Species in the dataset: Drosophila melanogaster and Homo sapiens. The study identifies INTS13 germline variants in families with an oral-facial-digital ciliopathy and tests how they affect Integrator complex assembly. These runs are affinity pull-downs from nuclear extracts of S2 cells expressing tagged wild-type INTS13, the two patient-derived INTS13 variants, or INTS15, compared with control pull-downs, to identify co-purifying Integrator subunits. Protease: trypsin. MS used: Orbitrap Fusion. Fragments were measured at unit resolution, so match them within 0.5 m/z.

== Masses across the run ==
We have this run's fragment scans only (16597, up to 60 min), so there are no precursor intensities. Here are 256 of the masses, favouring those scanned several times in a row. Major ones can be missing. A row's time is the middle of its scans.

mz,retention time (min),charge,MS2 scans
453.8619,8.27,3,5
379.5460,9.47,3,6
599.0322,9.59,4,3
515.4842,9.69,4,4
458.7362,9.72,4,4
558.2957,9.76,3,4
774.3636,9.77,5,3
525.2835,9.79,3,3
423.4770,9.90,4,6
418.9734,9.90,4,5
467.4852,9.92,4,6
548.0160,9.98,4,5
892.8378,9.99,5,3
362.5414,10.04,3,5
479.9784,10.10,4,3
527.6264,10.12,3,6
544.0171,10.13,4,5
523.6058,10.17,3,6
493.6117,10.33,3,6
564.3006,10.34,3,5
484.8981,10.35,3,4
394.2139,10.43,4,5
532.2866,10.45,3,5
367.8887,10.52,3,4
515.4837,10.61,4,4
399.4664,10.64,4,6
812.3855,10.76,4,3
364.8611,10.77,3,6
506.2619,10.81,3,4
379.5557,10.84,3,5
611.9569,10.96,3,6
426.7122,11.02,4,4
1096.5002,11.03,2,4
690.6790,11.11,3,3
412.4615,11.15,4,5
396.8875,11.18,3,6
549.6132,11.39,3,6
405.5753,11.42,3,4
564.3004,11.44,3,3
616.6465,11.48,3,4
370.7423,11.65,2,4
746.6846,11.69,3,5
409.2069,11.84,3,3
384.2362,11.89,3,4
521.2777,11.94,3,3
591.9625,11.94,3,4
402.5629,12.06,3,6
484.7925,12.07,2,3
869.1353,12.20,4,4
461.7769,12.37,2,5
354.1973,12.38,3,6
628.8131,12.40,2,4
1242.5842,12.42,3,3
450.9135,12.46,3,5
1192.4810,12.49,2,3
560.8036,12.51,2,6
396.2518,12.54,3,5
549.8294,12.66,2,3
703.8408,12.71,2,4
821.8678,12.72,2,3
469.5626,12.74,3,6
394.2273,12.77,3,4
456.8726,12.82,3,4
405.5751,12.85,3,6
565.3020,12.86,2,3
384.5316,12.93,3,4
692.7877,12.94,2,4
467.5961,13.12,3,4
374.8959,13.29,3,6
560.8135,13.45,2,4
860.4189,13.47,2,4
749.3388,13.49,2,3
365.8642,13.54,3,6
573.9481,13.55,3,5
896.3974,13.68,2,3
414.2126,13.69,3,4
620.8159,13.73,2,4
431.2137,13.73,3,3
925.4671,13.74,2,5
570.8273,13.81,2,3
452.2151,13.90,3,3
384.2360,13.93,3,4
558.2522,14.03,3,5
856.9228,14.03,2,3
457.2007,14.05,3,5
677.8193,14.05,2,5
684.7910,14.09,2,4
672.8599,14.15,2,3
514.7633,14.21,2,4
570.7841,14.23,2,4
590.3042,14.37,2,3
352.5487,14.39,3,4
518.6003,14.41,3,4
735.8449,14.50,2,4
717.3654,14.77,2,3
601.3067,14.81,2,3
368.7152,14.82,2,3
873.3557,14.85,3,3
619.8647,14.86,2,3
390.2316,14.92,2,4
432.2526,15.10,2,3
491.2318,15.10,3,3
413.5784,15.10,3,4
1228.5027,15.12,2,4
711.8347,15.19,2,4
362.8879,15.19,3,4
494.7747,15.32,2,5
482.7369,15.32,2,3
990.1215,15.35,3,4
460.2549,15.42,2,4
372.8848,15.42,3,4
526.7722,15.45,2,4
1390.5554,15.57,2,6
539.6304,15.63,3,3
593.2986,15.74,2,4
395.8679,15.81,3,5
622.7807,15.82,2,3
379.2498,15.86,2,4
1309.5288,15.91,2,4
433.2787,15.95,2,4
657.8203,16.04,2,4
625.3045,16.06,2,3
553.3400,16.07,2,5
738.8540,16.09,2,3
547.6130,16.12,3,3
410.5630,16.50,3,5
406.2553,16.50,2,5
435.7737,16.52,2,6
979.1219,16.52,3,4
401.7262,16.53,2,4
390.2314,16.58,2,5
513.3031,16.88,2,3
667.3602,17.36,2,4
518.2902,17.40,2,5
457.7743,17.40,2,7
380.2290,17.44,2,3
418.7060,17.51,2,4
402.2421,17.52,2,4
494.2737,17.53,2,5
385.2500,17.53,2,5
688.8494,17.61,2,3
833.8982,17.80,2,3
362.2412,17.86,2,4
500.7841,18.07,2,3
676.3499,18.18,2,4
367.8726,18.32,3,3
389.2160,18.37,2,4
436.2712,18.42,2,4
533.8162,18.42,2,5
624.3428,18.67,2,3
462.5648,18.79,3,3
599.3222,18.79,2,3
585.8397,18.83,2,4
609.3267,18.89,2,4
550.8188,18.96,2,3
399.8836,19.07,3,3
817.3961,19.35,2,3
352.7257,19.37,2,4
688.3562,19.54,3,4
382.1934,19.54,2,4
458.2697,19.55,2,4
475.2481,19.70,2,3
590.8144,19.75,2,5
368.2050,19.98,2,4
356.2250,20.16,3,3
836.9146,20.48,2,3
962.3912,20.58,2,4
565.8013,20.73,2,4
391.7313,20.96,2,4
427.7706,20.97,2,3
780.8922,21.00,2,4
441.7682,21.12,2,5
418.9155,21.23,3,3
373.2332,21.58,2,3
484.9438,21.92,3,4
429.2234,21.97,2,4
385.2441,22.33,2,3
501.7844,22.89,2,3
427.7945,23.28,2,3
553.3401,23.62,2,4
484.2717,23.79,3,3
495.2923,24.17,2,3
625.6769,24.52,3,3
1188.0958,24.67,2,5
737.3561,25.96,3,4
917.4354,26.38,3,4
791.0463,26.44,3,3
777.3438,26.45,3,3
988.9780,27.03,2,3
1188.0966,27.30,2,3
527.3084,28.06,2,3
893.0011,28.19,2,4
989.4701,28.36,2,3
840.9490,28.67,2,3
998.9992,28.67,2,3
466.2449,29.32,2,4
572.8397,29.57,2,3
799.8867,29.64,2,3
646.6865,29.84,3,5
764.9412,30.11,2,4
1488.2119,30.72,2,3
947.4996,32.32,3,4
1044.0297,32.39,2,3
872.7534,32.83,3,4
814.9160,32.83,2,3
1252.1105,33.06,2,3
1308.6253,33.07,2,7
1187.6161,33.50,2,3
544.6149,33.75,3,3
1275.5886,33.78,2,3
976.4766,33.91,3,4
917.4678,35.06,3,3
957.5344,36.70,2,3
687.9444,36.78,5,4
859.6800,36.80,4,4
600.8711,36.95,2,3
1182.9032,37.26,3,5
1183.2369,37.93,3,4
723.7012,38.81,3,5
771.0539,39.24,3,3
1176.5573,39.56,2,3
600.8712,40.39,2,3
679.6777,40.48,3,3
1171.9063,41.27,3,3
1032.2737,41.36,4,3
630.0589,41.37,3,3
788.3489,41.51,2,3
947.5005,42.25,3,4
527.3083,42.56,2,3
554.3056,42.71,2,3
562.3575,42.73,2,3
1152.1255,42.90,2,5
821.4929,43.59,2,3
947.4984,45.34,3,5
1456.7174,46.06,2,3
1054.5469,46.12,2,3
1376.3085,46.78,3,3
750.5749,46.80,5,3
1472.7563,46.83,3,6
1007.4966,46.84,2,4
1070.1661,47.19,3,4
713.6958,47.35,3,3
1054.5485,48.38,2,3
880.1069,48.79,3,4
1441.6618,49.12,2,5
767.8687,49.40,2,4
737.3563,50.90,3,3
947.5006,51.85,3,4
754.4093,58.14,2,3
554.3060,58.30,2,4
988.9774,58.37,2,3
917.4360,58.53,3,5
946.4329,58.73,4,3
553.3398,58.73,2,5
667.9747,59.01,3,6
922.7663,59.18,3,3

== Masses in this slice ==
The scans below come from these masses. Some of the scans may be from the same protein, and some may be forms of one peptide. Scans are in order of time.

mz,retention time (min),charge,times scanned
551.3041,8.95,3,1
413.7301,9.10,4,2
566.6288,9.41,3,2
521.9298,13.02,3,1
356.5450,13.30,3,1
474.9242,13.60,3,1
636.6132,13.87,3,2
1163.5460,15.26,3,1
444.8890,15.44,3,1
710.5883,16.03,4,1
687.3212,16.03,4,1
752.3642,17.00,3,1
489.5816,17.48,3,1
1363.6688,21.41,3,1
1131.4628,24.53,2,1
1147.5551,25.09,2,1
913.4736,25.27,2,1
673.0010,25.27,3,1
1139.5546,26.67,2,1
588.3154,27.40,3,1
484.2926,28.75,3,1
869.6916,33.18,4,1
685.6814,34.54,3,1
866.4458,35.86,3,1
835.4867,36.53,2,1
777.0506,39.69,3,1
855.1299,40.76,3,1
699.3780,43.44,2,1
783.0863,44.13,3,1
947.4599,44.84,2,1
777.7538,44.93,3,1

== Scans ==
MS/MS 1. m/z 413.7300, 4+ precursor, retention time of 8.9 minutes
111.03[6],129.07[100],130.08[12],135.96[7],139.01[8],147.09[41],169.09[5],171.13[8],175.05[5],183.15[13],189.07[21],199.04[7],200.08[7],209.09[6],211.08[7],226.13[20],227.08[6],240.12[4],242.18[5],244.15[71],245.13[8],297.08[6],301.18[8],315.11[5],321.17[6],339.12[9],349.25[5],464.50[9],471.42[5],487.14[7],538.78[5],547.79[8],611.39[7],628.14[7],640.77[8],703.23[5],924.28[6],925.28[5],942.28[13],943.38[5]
Assigned peaks: y1-18 (129.07); y1 (147.09); b2-17 (209.09); b2 (226.13); y2 (244.15); b3-18 (321.17); b3 (339.12); y4 (487.14); b11-18(2+) (538.78); b11(2+) (547.79)
Best candidate: KPLKPAASEGDAKDPK [fairly high, 90%]
From: 26S proteasome non-ATPase regulatory subunit 2 (Rpn1, Q9VW54)

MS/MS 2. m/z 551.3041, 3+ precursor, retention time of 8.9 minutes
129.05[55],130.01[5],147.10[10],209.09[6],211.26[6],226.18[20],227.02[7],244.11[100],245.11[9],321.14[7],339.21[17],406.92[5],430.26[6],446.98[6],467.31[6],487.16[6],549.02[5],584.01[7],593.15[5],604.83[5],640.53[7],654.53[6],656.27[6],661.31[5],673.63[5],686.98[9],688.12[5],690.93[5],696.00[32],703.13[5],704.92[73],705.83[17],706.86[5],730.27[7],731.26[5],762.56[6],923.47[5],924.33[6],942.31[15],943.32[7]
The same neutral mass as scan 1, at another charge and at about the same time. Recurring here: that scan's b2, b3, y1, y2 and y4.
Assigned peaks: y1-18 (129.05); y1 (147.10); b2-17 (209.09); b2 (226.18); y2 (244.11); b3 (339.21); y8(2+) (430.26); b4 (467.31); y4 (487.16); y6-17 (656.27); b14-18(2+) (696.00); b14(2+) (704.92); y7 (730.27); y15(2+) (762.56)
Best candidate: KPLKPAASEGDAKDPK [high, 99%]
From: 26S proteasome non-ATPase regulatory subunit 2 (Rpn1, Q9VW54)

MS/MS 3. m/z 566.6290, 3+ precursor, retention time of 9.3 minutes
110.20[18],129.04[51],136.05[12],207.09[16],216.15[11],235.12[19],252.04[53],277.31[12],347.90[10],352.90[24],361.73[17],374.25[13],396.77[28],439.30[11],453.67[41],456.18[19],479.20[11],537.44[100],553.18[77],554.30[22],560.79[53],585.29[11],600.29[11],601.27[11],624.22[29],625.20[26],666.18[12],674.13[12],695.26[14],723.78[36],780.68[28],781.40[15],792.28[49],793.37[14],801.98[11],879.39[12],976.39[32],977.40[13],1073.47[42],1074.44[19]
Assigned peaks: b2 (252.04); y5(2+) (277.31); b7(2+) (361.73); y8(2+) (396.77); b9(2+) (453.67); y4 (456.18); y11(2+) (537.44); y5 (553.18); y5 13C (554.30); prec-18(3+) (560.79); y12(2+) (601.27); y6 (624.22); y7 (695.26); y15(2+) (723.78); y16(2+) (780.68); y8 (792.28); y8 13C (793.37); y9 (879.39); y10 (976.39); y10 13C (977.40); y11 (1073.47)
Best candidate: HNTGSKPPSPAAPPPSR [high, 99%]
From: SANT domain protein SMRTER (Smr, Q9U4I2)

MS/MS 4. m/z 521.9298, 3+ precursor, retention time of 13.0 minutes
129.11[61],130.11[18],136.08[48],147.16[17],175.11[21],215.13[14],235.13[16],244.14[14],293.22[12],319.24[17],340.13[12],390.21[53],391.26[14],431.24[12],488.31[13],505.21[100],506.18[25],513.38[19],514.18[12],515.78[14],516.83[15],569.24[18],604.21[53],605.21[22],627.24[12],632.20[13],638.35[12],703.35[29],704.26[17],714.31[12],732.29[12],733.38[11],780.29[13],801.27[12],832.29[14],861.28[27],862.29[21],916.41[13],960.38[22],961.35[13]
Assigned peaks: Imm-Y (136.08); y1 (175.11); y3 (319.24); y4 (390.21); y4 13C (391.26); b7(2+) (431.24); y5 (505.21); y5 13C (506.18); b5 (569.24); y6 (604.21); y6 13C (605.21); y7 (703.35); y7 13C (704.26); b6-18 (714.31); b6 (732.29); y8 (832.29); b7 (861.28); b8 (960.38); b8 13C (961.35)
Best candidate: KTPNQYEVVDASGR [high, 99%]
From: SANT domain protein SMRTER (Smr, Q9U4I2)

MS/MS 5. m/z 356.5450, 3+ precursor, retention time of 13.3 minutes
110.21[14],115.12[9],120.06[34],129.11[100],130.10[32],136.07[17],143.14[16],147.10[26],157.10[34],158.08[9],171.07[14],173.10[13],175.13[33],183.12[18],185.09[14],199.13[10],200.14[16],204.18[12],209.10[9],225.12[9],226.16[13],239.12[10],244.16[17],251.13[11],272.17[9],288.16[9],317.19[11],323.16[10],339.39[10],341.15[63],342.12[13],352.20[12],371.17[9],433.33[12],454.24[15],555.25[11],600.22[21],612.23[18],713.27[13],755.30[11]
Assigned peaks: Imm-H (110.21); y1-18 (129.11); y1 (147.10); a2 (157.10); b2 (185.09); y2 (204.18); y3 (317.19); y4 (454.24); y5 (555.25); y7 (755.30)
Best candidate: IAQSLTHLGK [high, 99%]
From: 26S proteasome non-ATPase regulatory subunit 2 (Rpn1, Q9VW54)

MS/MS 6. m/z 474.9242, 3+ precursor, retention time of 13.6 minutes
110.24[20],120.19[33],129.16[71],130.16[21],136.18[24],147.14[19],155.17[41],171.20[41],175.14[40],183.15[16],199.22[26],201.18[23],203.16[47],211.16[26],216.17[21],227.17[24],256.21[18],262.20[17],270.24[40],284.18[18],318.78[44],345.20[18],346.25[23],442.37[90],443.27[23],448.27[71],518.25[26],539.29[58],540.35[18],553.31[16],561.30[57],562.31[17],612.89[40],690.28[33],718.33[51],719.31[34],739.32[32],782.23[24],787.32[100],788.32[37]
Assigned peaks: y1 (175.14); b2 (216.17); y2 (262.20); b5(2+) (270.24); b6(2+) (318.78); b3 (345.20); y4 (448.27); b5 (539.29); b5 13C (540.35); y5 (561.30); y5 13C (562.31); y6 (690.28); y7 (787.32); y7 13C (788.32)
Best candidate: SKEPPPPEISVSR [high, 99%]
From: SANT domain protein SMRTER (Smr, Q9U4I2)

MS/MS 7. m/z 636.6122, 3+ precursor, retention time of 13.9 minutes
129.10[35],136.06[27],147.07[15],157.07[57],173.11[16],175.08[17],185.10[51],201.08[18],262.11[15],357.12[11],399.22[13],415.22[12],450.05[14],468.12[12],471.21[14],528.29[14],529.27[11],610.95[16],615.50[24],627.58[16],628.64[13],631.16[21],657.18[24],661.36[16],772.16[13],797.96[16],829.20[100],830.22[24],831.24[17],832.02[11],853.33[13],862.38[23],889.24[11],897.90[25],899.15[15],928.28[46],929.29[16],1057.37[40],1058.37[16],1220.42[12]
Assigned peaks: Imm-Y (136.06); a2 or y1-18 (157.07); y1 (175.08); b2 (185.10); y2 (262.11); y3 (399.22); y7(2+) (415.22); b5-18 (468.12); y4 (528.29); y10(2+) (610.95); y5 (657.18); y11(2+) (661.36); y6 (772.16); y14(2+) (797.96); y7 (829.20); y7 13C (830.22); y15-18(2+) (853.33); y15(2+) (862.38); y16-17(2+) or y16-18(2+) (889.24); y16(2+) (897.90); y8 (928.28); y8 13C (929.29); y9 (1057.37); y9 13C (1058.37); y10 (1220.42)
Best candidate: IAEDGTTYEVGDEEHSR [high, 99%]
From: Common Dpr-interacting protein (cDIP, Q9VDD5)

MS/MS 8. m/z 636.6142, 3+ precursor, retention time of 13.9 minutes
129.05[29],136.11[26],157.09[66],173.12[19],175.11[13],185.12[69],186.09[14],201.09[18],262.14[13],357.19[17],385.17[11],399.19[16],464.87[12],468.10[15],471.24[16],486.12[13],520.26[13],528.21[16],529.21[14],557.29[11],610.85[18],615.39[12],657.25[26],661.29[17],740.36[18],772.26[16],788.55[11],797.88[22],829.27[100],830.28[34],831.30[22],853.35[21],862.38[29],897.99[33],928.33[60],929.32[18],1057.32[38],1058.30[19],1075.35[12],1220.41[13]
Same precursor as scan 7 and at about the same time. The peaks in common include scan 7's y8, y9, y10, y10(2+), y11(2+), y14(2+), y15(2+) and y16(2+).
Assigned peaks: Imm-Y (136.11); a2 or y1-18 (157.09); y1 (175.11); b2 (185.12); y2 (262.14); y3 (399.19); y8(2+) (464.87); b5-18 (468.10); b5 (486.12); y9-18(2+) (520.26); y4 (528.21); y10(2+) (610.85); y5 (657.25); y11(2+) (661.29); y13(2+) (740.36); y6 (772.26); y14(2+) (797.88); y7 (829.27); y7 13C (830.28); y15-18(2+) (853.35); y15(2+) (862.38); y16(2+) (897.99); y8 (928.33); y8 13C (929.32); y9 (1057.32); y9 13C (1058.30); y10 (1220.41)
Best candidate: IAEDGTTYEVGDEEHSR [high, 99%]
From: Common Dpr-interacting protein (cDIP, Q9VDD5)

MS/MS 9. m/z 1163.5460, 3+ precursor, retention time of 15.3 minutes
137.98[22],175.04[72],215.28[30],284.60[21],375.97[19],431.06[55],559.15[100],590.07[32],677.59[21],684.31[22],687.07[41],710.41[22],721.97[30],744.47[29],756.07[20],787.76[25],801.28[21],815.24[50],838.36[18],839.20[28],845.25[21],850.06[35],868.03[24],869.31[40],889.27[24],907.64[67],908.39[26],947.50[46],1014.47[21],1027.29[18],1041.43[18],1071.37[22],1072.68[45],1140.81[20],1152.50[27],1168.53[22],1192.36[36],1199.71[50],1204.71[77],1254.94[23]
Assigned peaks: y1 (175.04); y3 (431.06); y4 (559.15); y5 (687.07); y6 (815.24); b15(2+) (889.27); y16(2+) (1014.47); y8 (1071.37)
Best candidate: QIVM(+15.99)HDYITSQQMQGQQQQQQQQQQQQR isolated at M+1 [low, 55%] or QIVMHDYITSQQM(+15.99)QGQQQQQQQQQQQQR isolated at M+1 [very low, 30%]
The doubt is over which residue is modified.
From: SANT domain protein SMRTER (Smr, Q9U4I2)

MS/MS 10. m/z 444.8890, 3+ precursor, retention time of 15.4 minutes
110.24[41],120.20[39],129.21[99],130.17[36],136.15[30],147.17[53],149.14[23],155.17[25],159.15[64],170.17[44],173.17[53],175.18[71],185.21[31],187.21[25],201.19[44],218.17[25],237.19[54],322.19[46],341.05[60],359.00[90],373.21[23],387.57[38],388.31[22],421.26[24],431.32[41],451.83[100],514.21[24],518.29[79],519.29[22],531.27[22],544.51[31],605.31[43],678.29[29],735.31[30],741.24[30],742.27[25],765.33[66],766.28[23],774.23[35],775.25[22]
Assigned peaks: Imm-H (110.24); Imm-Y (136.15); b2 (159.15); y1 (175.18); y6(2+) (387.57); y7(2+) (431.32); y4 (514.21); y9(2+) (531.27); y6 (774.23); y6 13C (775.25)
Best candidate: GTLSLSPYHSDR [fairly high, 95%]
From: 26S proteasome non-ATPase regulatory subunit 2 (Rpn1, Q9VW54)

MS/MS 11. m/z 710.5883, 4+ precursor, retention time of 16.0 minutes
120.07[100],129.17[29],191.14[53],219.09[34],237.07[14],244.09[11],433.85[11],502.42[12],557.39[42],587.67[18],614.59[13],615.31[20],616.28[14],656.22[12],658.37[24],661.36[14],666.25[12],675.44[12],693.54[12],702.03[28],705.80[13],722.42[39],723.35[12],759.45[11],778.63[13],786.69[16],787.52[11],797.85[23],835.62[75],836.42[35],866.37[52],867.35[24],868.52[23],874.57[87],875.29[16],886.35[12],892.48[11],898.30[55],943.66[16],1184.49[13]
Assigned peaks: Imm-F (120.07); y1-18 (129.17); a2 (191.14); b2 (219.09); y2 (244.09); y7(2+) (433.85); y8(2+) (502.42); y15(3+) (557.39); y5 (656.22); y11(2+) (658.37); y13(2+) (722.42); y20(3+) (759.45); y15(2+) (835.62); y7 or b23(3+) (866.37); y23(3+) (874.57); y16(2+) (886.35); y24(3+) (898.30); y17(2+) (943.66)
Best candidate: FADDDFDKDTPEGASPQHPLQQRPK [high, 99%]
From: Wee1-like protein kinase (Wee1, P54350)

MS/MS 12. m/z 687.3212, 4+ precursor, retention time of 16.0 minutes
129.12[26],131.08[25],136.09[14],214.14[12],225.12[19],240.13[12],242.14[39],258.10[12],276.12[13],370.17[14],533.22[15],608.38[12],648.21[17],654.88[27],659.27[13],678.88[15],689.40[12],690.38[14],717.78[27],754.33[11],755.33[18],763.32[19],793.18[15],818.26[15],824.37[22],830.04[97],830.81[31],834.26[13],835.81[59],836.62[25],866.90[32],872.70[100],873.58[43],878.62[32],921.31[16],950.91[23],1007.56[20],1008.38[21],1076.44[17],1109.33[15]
Assigned peaks: y1-18 (129.12); Imm-Y (136.09); a2 (214.14); b2-17 (225.12); b2 (242.14); y2-18 (258.10); y2 (276.12); b3 (370.17); y4 (533.22); y5 (648.21); y18(3+) (717.78); b12(2+) or y19(3+) (755.33); y6 (763.32); y20(3+) (793.18); b21(3+) (824.37); y7 (834.26); y21(3+) (835.81); y22(3+) (878.62); y8 (921.31); y16(2+) (950.91); y17(2+) (1007.56); y9 (1008.38); b9-17 or y18(2+) (1076.44); y10 (1109.33)
Best candidate: IQQLLHIC(+57.02)SDHYETSSADDEKEK [high, 99%]
From: 26S proteasome non-ATPase regulatory subunit 2 (Rpn1, Q9VW54)

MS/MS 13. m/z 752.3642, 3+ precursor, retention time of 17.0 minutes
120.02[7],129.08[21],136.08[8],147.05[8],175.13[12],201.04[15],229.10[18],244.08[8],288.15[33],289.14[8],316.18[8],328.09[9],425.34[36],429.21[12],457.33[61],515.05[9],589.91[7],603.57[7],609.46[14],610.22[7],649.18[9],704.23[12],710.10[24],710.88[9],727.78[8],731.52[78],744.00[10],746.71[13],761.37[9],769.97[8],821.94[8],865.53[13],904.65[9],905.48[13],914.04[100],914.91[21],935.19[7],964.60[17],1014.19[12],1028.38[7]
Assigned peaks: y1 (175.13); a2 (201.04); b2 (229.10); y2 (288.15); b3 (328.09); b4 (429.21); prec-18(3+) (746.71); y6 (761.37); y14(2+) (821.94); y15(2+) (865.53); y16(2+) (914.04); y17(2+) (964.60); y18(2+) (1014.19)
Best candidate: IDVTPSSQDGLDHETEKDLR [fairly high, 90%]
From: LD24704p (Dmel\CG16903, Q9W526)

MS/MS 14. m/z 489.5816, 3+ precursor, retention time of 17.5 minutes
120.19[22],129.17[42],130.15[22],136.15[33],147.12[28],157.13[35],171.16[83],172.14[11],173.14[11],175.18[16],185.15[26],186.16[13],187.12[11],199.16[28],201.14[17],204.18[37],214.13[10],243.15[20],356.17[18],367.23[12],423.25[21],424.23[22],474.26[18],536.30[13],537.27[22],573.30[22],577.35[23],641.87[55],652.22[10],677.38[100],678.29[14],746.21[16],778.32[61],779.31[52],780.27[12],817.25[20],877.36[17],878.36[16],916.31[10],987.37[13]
Assigned peaks: y1-18 (129.17); Imm-Y (136.15); y1 (147.12); a2 (157.13); b2 (185.15); y2 (204.18); y3 (367.23); y4 (424.23); y5 (537.27); y10(2+) (577.35); y11(2+) (641.87); y12(2+) (677.38)
Best candidate: IAEVMRDDIGYGK [high, 99%]
From: SANT domain protein SMRTER (Smr, Q9U4I2)

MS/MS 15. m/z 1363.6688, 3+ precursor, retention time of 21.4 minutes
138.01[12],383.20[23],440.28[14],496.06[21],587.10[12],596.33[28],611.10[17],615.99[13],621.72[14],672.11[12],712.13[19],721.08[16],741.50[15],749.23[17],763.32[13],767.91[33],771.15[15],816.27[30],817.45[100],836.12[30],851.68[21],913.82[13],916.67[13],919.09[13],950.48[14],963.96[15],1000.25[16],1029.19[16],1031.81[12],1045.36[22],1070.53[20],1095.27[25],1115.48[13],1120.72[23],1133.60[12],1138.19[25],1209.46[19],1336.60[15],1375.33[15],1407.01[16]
Assigned peaks: b12(2+) (615.99); b14(2+) (721.08); y15(2+) (767.91); y8 (836.12); b20-18(2+) (1029.19); y22(2+) (1115.48); b27(2+) (1375.33)
Best candidate: HSPAQQPGGNQQLPPPPQQSSPQAPPPQGYGVGVSSPYAR [fairly high, 90%]
From: SANT domain protein SMRTER (Smr, Q9U4I2)

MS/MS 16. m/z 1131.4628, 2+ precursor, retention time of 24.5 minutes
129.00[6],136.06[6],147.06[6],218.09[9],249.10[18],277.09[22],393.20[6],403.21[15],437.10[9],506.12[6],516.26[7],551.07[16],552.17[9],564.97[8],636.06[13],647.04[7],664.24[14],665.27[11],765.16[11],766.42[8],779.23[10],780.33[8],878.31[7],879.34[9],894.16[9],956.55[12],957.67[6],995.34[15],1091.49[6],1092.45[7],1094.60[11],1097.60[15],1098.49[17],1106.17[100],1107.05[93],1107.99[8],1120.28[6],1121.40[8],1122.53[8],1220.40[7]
Assigned peaks: a2 (249.10); b2 (277.09); y3 (393.20); y5 (564.97); y6 (636.06); y7 (765.16); y8 (894.16); y9 (995.34); y10 (1094.60); prec-18(2+) (1122.53)
Best candidate: YLLSDAC(+57.02)DDDVTEEAGDSMR [fairly high, 90%]
From: Wee1-like protein kinase (Wee1, P54350)

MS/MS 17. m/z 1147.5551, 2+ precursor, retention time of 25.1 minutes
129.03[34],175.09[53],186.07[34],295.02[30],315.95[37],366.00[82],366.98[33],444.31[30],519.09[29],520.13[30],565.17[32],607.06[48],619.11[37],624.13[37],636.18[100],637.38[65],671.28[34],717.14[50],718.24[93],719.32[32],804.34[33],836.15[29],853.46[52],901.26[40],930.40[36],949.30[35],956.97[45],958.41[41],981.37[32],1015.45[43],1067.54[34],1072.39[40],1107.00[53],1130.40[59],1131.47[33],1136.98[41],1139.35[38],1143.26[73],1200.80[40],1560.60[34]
Assigned peaks: y1 (175.09); b2 (295.02); b3 (366.00); b5-18 (519.09); b5-17 (520.13); y12(2+) (565.17); b6-17 (619.11); b6 (636.18); y6 or b7-18 (717.14); b7-17 (718.24); b7-17 13C (719.32); y7 (804.34); b8 (836.15); y8 (901.26); y9 (958.41); y10 (1015.45); y11 (1072.39); y13 (1200.80)
Best candidate: M(+15.99)FAGNVVTGSGGAGGGGPSPGQFLR [high, 99%]
From: SANT domain protein SMRTER (Smr, Q9U4I2)

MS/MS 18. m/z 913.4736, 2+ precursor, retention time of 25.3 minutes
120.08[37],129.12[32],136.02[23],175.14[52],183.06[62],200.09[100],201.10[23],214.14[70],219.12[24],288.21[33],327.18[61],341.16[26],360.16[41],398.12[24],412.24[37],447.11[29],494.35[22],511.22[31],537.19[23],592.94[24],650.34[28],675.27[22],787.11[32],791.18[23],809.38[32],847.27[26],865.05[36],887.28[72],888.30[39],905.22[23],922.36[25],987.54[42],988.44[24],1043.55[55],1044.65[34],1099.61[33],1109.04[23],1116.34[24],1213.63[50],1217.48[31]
Assigned peaks: y1 (175.14); b2 (214.14); b3 (327.18); y3 (360.16); a4 (412.24); b5-17 (494.35); b5 (511.22); y6 (675.27); y8 (887.28); y8 13C (888.30); prec-17(2+) (905.22)
Best candidate: VNLLAVTNNPDSLDGQR [fairly high, 90%]
From: Wee1-like protein kinase (Wee1, P54350)

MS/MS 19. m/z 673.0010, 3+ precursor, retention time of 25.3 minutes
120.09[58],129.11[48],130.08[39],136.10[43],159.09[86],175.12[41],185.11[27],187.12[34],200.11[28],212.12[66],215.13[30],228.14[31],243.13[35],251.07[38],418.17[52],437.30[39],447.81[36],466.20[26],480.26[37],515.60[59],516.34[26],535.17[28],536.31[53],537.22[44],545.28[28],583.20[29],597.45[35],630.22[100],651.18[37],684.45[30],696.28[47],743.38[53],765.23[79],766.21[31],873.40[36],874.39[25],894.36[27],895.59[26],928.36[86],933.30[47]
Assigned peaks: Imm-W (159.09); y1 (175.12); b2 (251.07); y3 (418.17); b5 (536.31); b10(2+) (545.28); y5 (630.22); b6 (651.18); y6 (743.38); b7 (765.23); b7 13C (766.21); y8 (928.36)
Best candidate: HLDVADNPNLGQLPDGWR [high, 99%]
From: Common Dpr-interacting protein (cDIP, Q9VDD5)

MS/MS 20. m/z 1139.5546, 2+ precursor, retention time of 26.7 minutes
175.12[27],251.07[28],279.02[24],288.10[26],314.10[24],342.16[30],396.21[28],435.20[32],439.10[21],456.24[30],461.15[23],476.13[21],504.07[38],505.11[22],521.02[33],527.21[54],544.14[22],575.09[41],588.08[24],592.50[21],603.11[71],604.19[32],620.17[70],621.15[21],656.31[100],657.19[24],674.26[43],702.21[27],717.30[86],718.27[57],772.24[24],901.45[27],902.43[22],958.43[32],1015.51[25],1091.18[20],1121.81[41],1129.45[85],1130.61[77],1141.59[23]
Against scan 17, the neutral mass is about 16.00 Da lighter. Recurring here: that scan's y1, y8, y9 and y10. Shifted by that mass: scan 17's b2 to 279.02.
Assigned peaks: y1 (175.12); a2 (251.07); b2 (279.02); y2 (288.10); y3 (435.20); b5-17 (504.07); b5 (521.02); b6-17 (603.11); b6-17 13C (604.19); b6 or y5 (620.17); b7-17 (702.21); y6 (717.30); y8 (901.45); y9 (958.43); y10 (1015.51); y12 (1129.45)
Best candidate: MFAGNVVTGSGGAGGGGPSPGQFLR [fairly high, 90%]
From: SANT domain protein SMRTER (Smr, Q9U4I2)

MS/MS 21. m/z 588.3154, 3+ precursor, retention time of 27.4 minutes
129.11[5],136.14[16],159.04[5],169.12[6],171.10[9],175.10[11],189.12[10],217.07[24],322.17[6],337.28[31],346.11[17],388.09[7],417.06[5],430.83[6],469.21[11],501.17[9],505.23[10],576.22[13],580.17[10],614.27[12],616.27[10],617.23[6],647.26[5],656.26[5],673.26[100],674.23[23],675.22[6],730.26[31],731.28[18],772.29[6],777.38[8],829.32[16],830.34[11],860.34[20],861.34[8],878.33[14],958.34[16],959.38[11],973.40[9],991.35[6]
Assigned peaks: Imm-Y (136.14); y1 (175.10); y6(2+) (337.28); b3 (388.09); b7-18(2+) (430.83); b4 (501.17); y4 (505.23); y5 (576.22); b5 (614.27); y6-17 (656.26); y6 (673.26); y6 13C (674.23); y7 (772.29); b6 (777.38); b7-18 (860.34); b7-18 13C (861.34); b7 (878.33); b8-18 (973.40); b8 (991.35)
Best candidate: SHYLLYTLVPAMQAR [high, 99%]
From: 26S proteasome non-ATPase regulatory subunit 2 (Rpn1, Q9VW54)

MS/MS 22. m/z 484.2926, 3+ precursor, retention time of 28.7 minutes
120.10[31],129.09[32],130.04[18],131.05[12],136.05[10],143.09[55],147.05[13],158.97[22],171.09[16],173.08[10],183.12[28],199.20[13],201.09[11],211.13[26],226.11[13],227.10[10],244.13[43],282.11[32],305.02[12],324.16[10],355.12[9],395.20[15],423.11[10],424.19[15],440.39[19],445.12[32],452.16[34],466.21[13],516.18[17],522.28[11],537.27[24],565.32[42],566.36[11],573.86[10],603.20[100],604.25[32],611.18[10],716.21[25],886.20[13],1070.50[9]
Assigned peaks: y1-18 (129.09); a2 (143.09); y1 (147.05); b2 (171.09); y2-18 (226.11); y2 (244.13); a5 (424.19); y4 (445.12); b5 (452.16); y5 (516.18); a6 (537.27); b6 (565.32); b6 13C (566.36); y6 (603.20); y7 (716.21); y11 (1070.50)
Best candidate: AVPLALGLISASNPK [high, 99%]
From: 26S proteasome non-ATPase regulatory subunit 2 (Rpn1, Q9VW54)

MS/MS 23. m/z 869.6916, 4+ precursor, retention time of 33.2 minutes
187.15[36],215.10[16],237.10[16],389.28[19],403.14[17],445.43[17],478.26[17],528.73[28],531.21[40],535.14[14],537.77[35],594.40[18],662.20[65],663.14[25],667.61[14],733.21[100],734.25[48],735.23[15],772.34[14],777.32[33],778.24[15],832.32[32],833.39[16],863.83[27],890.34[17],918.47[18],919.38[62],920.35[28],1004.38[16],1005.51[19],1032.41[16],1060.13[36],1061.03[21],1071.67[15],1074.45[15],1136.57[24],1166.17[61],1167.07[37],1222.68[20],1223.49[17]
Assigned peaks: b2 (237.10); b8(2+) (389.28); y3 (403.14); b5 (478.26); y4 (531.21); b6 (535.14); y5 (662.20); y5 13C (663.14); y6 (733.21); y6 13C (734.25); b8 (777.32); b8 13C (778.24); y7 (832.32); y7 13C (833.39); y8 (919.38); y8 13C (920.35); y9 (1032.41); b20(2+) (1060.13); y19(2+) (1071.67); b11-18 (1074.45); b22(2+) (1166.17); b23(2+) (1222.68)
Best candidate: HVGLAGNQLTTIESDLFAHNPDLLSVAMQNNR [fairly high, 90%]
From: Common Dpr-interacting protein (cDIP, Q9VDD5)

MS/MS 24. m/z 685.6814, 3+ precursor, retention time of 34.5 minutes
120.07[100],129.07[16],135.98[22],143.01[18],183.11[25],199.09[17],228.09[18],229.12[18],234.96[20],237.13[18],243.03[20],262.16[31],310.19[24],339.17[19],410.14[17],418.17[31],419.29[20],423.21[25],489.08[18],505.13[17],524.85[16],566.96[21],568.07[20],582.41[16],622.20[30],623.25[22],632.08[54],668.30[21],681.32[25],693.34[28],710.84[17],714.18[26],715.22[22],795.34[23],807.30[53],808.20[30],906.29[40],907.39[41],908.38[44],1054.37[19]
Assigned peaks: Imm-F (120.07); y1-18 (129.07); b2 (243.03); y2 (262.16); b3-17 (339.17); b4-17 (410.14); y4 (418.17); y6 (622.20); y7 (693.34); y8 (807.30); y8 13C (808.20); y9 (906.29); y18(2+) (907.39)
Best candidate: QNLAASFVNGFVNAGFGVDK [fairly high, 90%]
From: 26S proteasome non-ATPase regulatory subunit 2 (Rpn1, Q9VW54)

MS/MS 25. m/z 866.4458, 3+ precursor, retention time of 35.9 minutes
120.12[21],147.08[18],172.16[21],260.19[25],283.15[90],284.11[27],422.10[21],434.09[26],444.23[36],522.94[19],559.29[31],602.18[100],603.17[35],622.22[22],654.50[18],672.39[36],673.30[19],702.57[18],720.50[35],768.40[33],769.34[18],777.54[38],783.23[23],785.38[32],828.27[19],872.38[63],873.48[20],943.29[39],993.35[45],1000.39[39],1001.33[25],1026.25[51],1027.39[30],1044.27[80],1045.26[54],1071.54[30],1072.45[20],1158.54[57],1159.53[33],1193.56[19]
Assigned peaks: y1 (147.08); y2 (260.19); b5 (434.09); y4 (444.23); b11(2+) (522.94); y5 (559.29); b7 (602.18); b7 13C (603.17); y6 (672.39); y6 13C (673.30); b15(2+) (720.50); y7-17 or y15-18(2+) (768.40); y15(2+) (777.54); y7 (785.38); b9 (828.27); y8 (872.38); y8 13C (873.48); b10 (943.29); y9 (1000.39); y9 13C (1001.33); b11 (1044.27); b11 13C (1045.26); y10 (1071.54); y10 13C (1072.45); y11 (1158.54); y11 13C (1159.53)
Best candidate: (-17.03)-QAHGGPAPEDTPGQLSAQSLIDAIIK [high, 99%]
From: SANT domain protein SMRTER (Smr, Q9U4I2)

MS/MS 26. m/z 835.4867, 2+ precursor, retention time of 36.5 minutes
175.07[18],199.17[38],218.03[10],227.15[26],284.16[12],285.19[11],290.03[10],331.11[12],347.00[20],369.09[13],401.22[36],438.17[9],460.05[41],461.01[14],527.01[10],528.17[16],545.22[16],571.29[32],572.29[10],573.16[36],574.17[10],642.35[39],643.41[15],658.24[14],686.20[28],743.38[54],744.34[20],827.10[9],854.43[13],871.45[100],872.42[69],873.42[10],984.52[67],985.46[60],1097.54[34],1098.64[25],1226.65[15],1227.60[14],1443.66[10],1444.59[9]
Assigned peaks: y1 (175.07); a2 (199.17); b2 (227.15); b3 (284.16); y3 (401.22); a5 (545.22); y5 (571.29); y5 13C (572.29); b5 (573.16); b5 13C (574.17); y6 (642.35); y6 13C (643.41); a6 (658.24); b6 (686.20); y7 (743.38); y7 13C (744.34); y8-17 (854.43); y8 (871.45); y8 13C (872.42); y9 (984.52); y10 (1097.54); y10 13C (1098.64); y11 (1226.65); y11 13C (1227.60); y13 (1443.66); y13 13C (1444.59)
Best candidate: ILGC(+57.02)ELIQTAGILLR [high, 99%]
From: LD24704p (Dmel\CG16903, Q9W526)

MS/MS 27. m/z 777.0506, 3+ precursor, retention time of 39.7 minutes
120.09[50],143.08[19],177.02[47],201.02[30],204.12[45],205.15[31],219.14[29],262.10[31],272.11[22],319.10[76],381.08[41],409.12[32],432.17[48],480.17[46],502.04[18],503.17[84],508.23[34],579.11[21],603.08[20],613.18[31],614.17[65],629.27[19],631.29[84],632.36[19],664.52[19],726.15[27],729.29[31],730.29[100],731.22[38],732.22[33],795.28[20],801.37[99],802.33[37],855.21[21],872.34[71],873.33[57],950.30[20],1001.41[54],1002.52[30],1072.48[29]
Assigned peaks: Imm-F (120.09); a2 (177.02); y2 (204.12); b3 (262.10); y3 (319.10); b4 (409.12); y4 (432.17); y5 (503.17); b5 (508.23); b6 (579.11); y6-18 (613.18); b12(2+) (629.27); y6 (631.29); y6 13C (632.36); b13(2+) (664.52); b14(2+) (729.29); y7 (730.29); y7 13C (731.22); y8 (801.37); b8 (855.21); y9 (872.34); y10 (1001.41); y10 13C (1002.52); y11 (1072.48)
Best candidate: GFGFVAFETTEAAEAAVQALN(+0.98)GK [high, 99%]
From: Polyadenylate-binding protein (pAbp, P21187)

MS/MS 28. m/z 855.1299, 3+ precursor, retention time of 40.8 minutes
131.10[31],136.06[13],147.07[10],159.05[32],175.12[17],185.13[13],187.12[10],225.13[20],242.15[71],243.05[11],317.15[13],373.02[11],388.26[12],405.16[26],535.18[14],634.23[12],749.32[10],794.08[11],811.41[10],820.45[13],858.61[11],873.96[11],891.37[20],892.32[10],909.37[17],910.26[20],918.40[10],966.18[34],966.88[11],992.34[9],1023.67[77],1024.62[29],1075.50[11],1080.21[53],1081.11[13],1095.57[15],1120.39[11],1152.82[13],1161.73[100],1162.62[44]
Assigned peaks: y2(2+) (131.10); Imm-Y (136.06); y1 (147.07); y3(2+) (159.05); b2-17 (225.13); b2 or y2-18 (242.15); y3 (317.15); y4 (388.26); b3 (405.16); y5 (535.18); y6 (634.23); y7 (749.32); y8 (820.45); y9 (891.37); y9 13C (892.32); y17(2+) (909.37); y18(2+) (966.18); y19(2+) (1023.67); y11 (1075.50); y20(2+) (1080.21); b21(2+) or y21-18(2+) (1152.82); y21(2+) (1161.73)
Best candidate: LQYLDLTENRLEALAADVFAGLK [high, 99%]
From: Common Dpr-interacting protein (cDIP, Q9VDD5)

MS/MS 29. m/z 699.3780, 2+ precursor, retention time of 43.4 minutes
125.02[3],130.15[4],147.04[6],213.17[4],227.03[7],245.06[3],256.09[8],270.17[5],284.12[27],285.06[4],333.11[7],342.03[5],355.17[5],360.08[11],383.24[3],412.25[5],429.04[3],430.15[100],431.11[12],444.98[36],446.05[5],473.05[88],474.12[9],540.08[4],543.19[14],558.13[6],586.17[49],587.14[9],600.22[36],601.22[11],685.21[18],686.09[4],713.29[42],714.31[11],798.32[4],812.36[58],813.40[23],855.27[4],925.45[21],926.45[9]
Assigned peaks: y1 (147.04); b2-18 (227.03); b2 (245.06); y2 (333.11); b3-18 (342.03); b3 (360.08); y3-18 (412.25); y3 (430.15); y3 13C (431.11); a4 (444.98); b4 (473.05); b4 13C (474.12); y4 (543.19); a5 (558.13); b5 (586.17); b5 13C (587.14); y5 (600.22); y5 13C (601.22); b6 (685.21); b6 13C (686.09); y6 (713.29); y6 13C (714.31); b7 (798.32); y7 (812.36); y7 13C (813.40); b8 (855.27); y8 (925.45); y8 13C (926.45)
Best candidate: C(+39.99)TDLIVLGLPWK [medium, 75%]
From: TAR DNA-binding protein 43 (TBPH, Q8SXP8), if the peptide is right

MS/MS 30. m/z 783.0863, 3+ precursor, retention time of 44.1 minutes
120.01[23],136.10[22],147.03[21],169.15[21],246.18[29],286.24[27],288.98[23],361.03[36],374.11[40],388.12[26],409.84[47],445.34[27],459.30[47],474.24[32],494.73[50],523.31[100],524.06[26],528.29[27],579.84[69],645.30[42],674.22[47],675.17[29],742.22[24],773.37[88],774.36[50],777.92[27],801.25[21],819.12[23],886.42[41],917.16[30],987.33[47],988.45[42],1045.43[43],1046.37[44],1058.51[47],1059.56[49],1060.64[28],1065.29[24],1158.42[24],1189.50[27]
Assigned peaks: y1 (147.03); y2 (246.18); y3 or a3 (361.03); y4 (474.24); b9(2+) or y9(2+) (494.73); b11(2+) (579.84); b12(2+) (645.30); y6 (674.22); y7 (773.37); y7 13C (774.36); b7-17 or y16(2+) (801.25); y8 (886.42); b8 (917.16); y9 (987.33); b10 (1045.43); y10 (1058.51); b11 (1158.42); y11 (1189.50)
Best candidate: QLM(+15.99)NPM(+15.99)AVAGLMATLVSLLDVK [high, 99%]
From: 26S proteasome non-ATPase regulatory subunit 2 (Rpn1, Q9VW54)

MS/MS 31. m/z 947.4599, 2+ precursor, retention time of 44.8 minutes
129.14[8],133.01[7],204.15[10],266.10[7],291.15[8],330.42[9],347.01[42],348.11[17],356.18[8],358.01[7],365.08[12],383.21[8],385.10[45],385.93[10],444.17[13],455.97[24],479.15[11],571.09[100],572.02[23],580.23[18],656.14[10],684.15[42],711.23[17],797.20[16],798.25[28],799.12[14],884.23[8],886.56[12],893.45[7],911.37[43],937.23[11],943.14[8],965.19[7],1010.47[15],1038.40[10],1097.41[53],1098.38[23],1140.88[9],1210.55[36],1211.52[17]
Assigned peaks: y1-18 (129.14); y2 (204.15); y3 (291.15); y4 (348.11); b3 (385.10); b3 13C (385.93); b4 or y9(2+) (455.97); y5 (479.15); b5 (571.09); b5 13C (572.02); y6 (580.23); a6 (656.14); b6 (684.15); y7 (711.23); b7 (797.20); y8 (798.25); y8 13C (799.12); b8 (884.23); y9-18 (893.45); y9 (911.37); y10 (1010.47); y11 (1097.41); y11 13C (1098.38); y12 (1210.55); y12 13C (1211.52)
Best candidate: (-17.03)-QLC(+57.02)ADIISVLSMTMGSGK [high, 99%]
From: 26S proteasome non-ATPase regulatory subunit 2 (Rpn1, Q9VW54)

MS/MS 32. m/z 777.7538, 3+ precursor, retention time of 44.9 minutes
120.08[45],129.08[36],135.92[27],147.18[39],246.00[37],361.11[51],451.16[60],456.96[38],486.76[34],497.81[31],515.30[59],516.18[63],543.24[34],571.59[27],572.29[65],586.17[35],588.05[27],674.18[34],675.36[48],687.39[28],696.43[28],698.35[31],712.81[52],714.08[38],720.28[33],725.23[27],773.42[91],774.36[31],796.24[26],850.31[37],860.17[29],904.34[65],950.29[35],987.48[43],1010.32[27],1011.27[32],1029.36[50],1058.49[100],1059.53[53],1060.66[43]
Compared with scan 30, this peptide measures about 16.00 Da lighter. Shared peaks include that scan's y1, y2, y6, y7, y9 and y10. Shifted by that mass, divided by the ion's charge: scan 30's b10 to 1029.36, b11(2+) to 571.59.
Assigned peaks: y1 (147.18); y2 (246.00); y3 (361.11); b11(2+) (571.59); y6 (674.18); y7 (773.42); y7 13C (774.36); y9 (987.48); b10 (1029.36); y10 (1058.49); y10 13C (1059.53)
Best candidate: QLM(+15.99)NPMAVAGLMATLVSLLDVK [low, 55%] or QLMNPM(+15.99)AVAGLMATLVSLLDVK [very low, 30%]
The doubt is over which residue is modified.
From: 26S proteasome non-ATPase regulatory subunit 2 (Rpn1, Q9VW54)

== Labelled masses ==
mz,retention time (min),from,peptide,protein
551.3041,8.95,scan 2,KPLKPAASEGDAKDPK,Rpn1
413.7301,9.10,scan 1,KPLKPAASEGDAKDPK,Rpn1
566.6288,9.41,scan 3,HNTGSKPPSPAAPPPSR,Smr
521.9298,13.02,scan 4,KTPNQYEVVDASGR,Smr
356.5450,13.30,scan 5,IAQSLTHLGK,Rpn1
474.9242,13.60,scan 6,SKEPPPPEISVSR,Smr
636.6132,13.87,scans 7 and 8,IAEDGTTYEVGDEEHSR,cDIP
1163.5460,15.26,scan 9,QIVM(+15.99)HDYITSQQMQGQQQQQQQQQQQQR isolated at M+1 (site uncertain),Smr
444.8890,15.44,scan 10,GTLSLSPYHSDR,Rpn1
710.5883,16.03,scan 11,FADDDFDKDTPEGASPQHPLQQRPK,Wee1
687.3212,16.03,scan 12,IQQLLHIC(+57.02)SDHYETSSADDEKEK,Rpn1
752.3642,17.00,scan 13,IDVTPSSQDGLDHETEKDLR,LD24704p (Q9W526)
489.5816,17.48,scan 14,IAEVMRDDIGYGK,Smr
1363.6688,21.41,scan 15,HSPAQQPGGNQQLPPPPQQSSPQAPPPQGYGVGVSSPYAR,Smr
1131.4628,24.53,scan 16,YLLSDAC(+57.02)DDDVTEEAGDSMR,Wee1
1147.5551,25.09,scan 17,M(+15.99)FAGNVVTGSGGAGGGGPSPGQFLR,Smr
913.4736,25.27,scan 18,VNLLAVTNNPDSLDGQR,Wee1
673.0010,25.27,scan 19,HLDVADNPNLGQLPDGWR,cDIP
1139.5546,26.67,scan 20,MFAGNVVTGSGGAGGGGPSPGQFLR,Smr
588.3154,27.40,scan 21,SHYLLYTLVPAMQAR,Rpn1
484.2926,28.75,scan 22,AVPLALGLISASNPK,Rpn1
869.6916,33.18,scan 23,HVGLAGNQLTTIESDLFAHNPDLLSVAMQNNR,cDIP
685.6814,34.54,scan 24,QNLAASFVNGFVNAGFGVDK,Rpn1
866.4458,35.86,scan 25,(-17.03)-QAHGGPAPEDTPGQLSAQSLIDAIIK,Smr
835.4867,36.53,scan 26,ILGC(+57.02)ELIQTAGILLR,LD24704p (Q9W526)
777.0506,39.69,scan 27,GFGFVAFETTEAAEAAVQALN(+0.98)GK,pAbp
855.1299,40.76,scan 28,LQYLDLTENRLEALAADVFAGLK,cDIP
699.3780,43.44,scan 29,C(+39.99)TDLIVLGLPWK (uncertain),"TBPH, if the peptide is right"
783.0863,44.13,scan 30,QLM(+15.99)NPM(+15.99)AVAGLMATLVSLLDVK,Rpn1
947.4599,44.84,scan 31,(-17.03)-QLC(+57.02)ADIISVLSMTMGSGK,Rpn1
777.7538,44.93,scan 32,QLM(+15.99)NPMAVAGLMATLVSLLDVK (site uncertain),Rpn1

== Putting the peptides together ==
- Scans 1, 2, 5, 10, 12, 21, 22, 24, 30, 31 and 32: 9 peptides of 26S proteasome non-ATPase regulatory subunit 2 (Rpn1, Q9VW54). These scans cover residues 10-25, 118-135, 366-385, 610-632, 700-714, 775-818 and 825-839 of its 919 residues.
- Scans 3, 4, 6, 9, 14, 15, 17, 20 and 25: 8 peptides of SANT domain protein SMRTER (Smr, Q9U4I2). These scans cover residues 2393-2432, 2449-2476, 2557-2573, 2790-2814, 2837-2862, 3219-3231 and 3278-3304 of its 3469 residues.
- Scans 7, 8, 19, 23 and 28: 4 peptides of Common Dpr-interacting protein (cDIP, Q9VDD5). These scans cover residues 80-96, 191-213, 217-248 and 350-367 of its 554 residues.
- Scans 11, 16 and 18: 3 peptides of Wee1-like protein kinase (Wee1, P54350). These scans cover residues 38-62, 196-215 and 560-576 of its 609 residues.
- Scans 13 and 26: 2 peptides of LD24704p (Dmel\CG16903, Q9W526). These scans cover residues 96-130 of its 560 residues.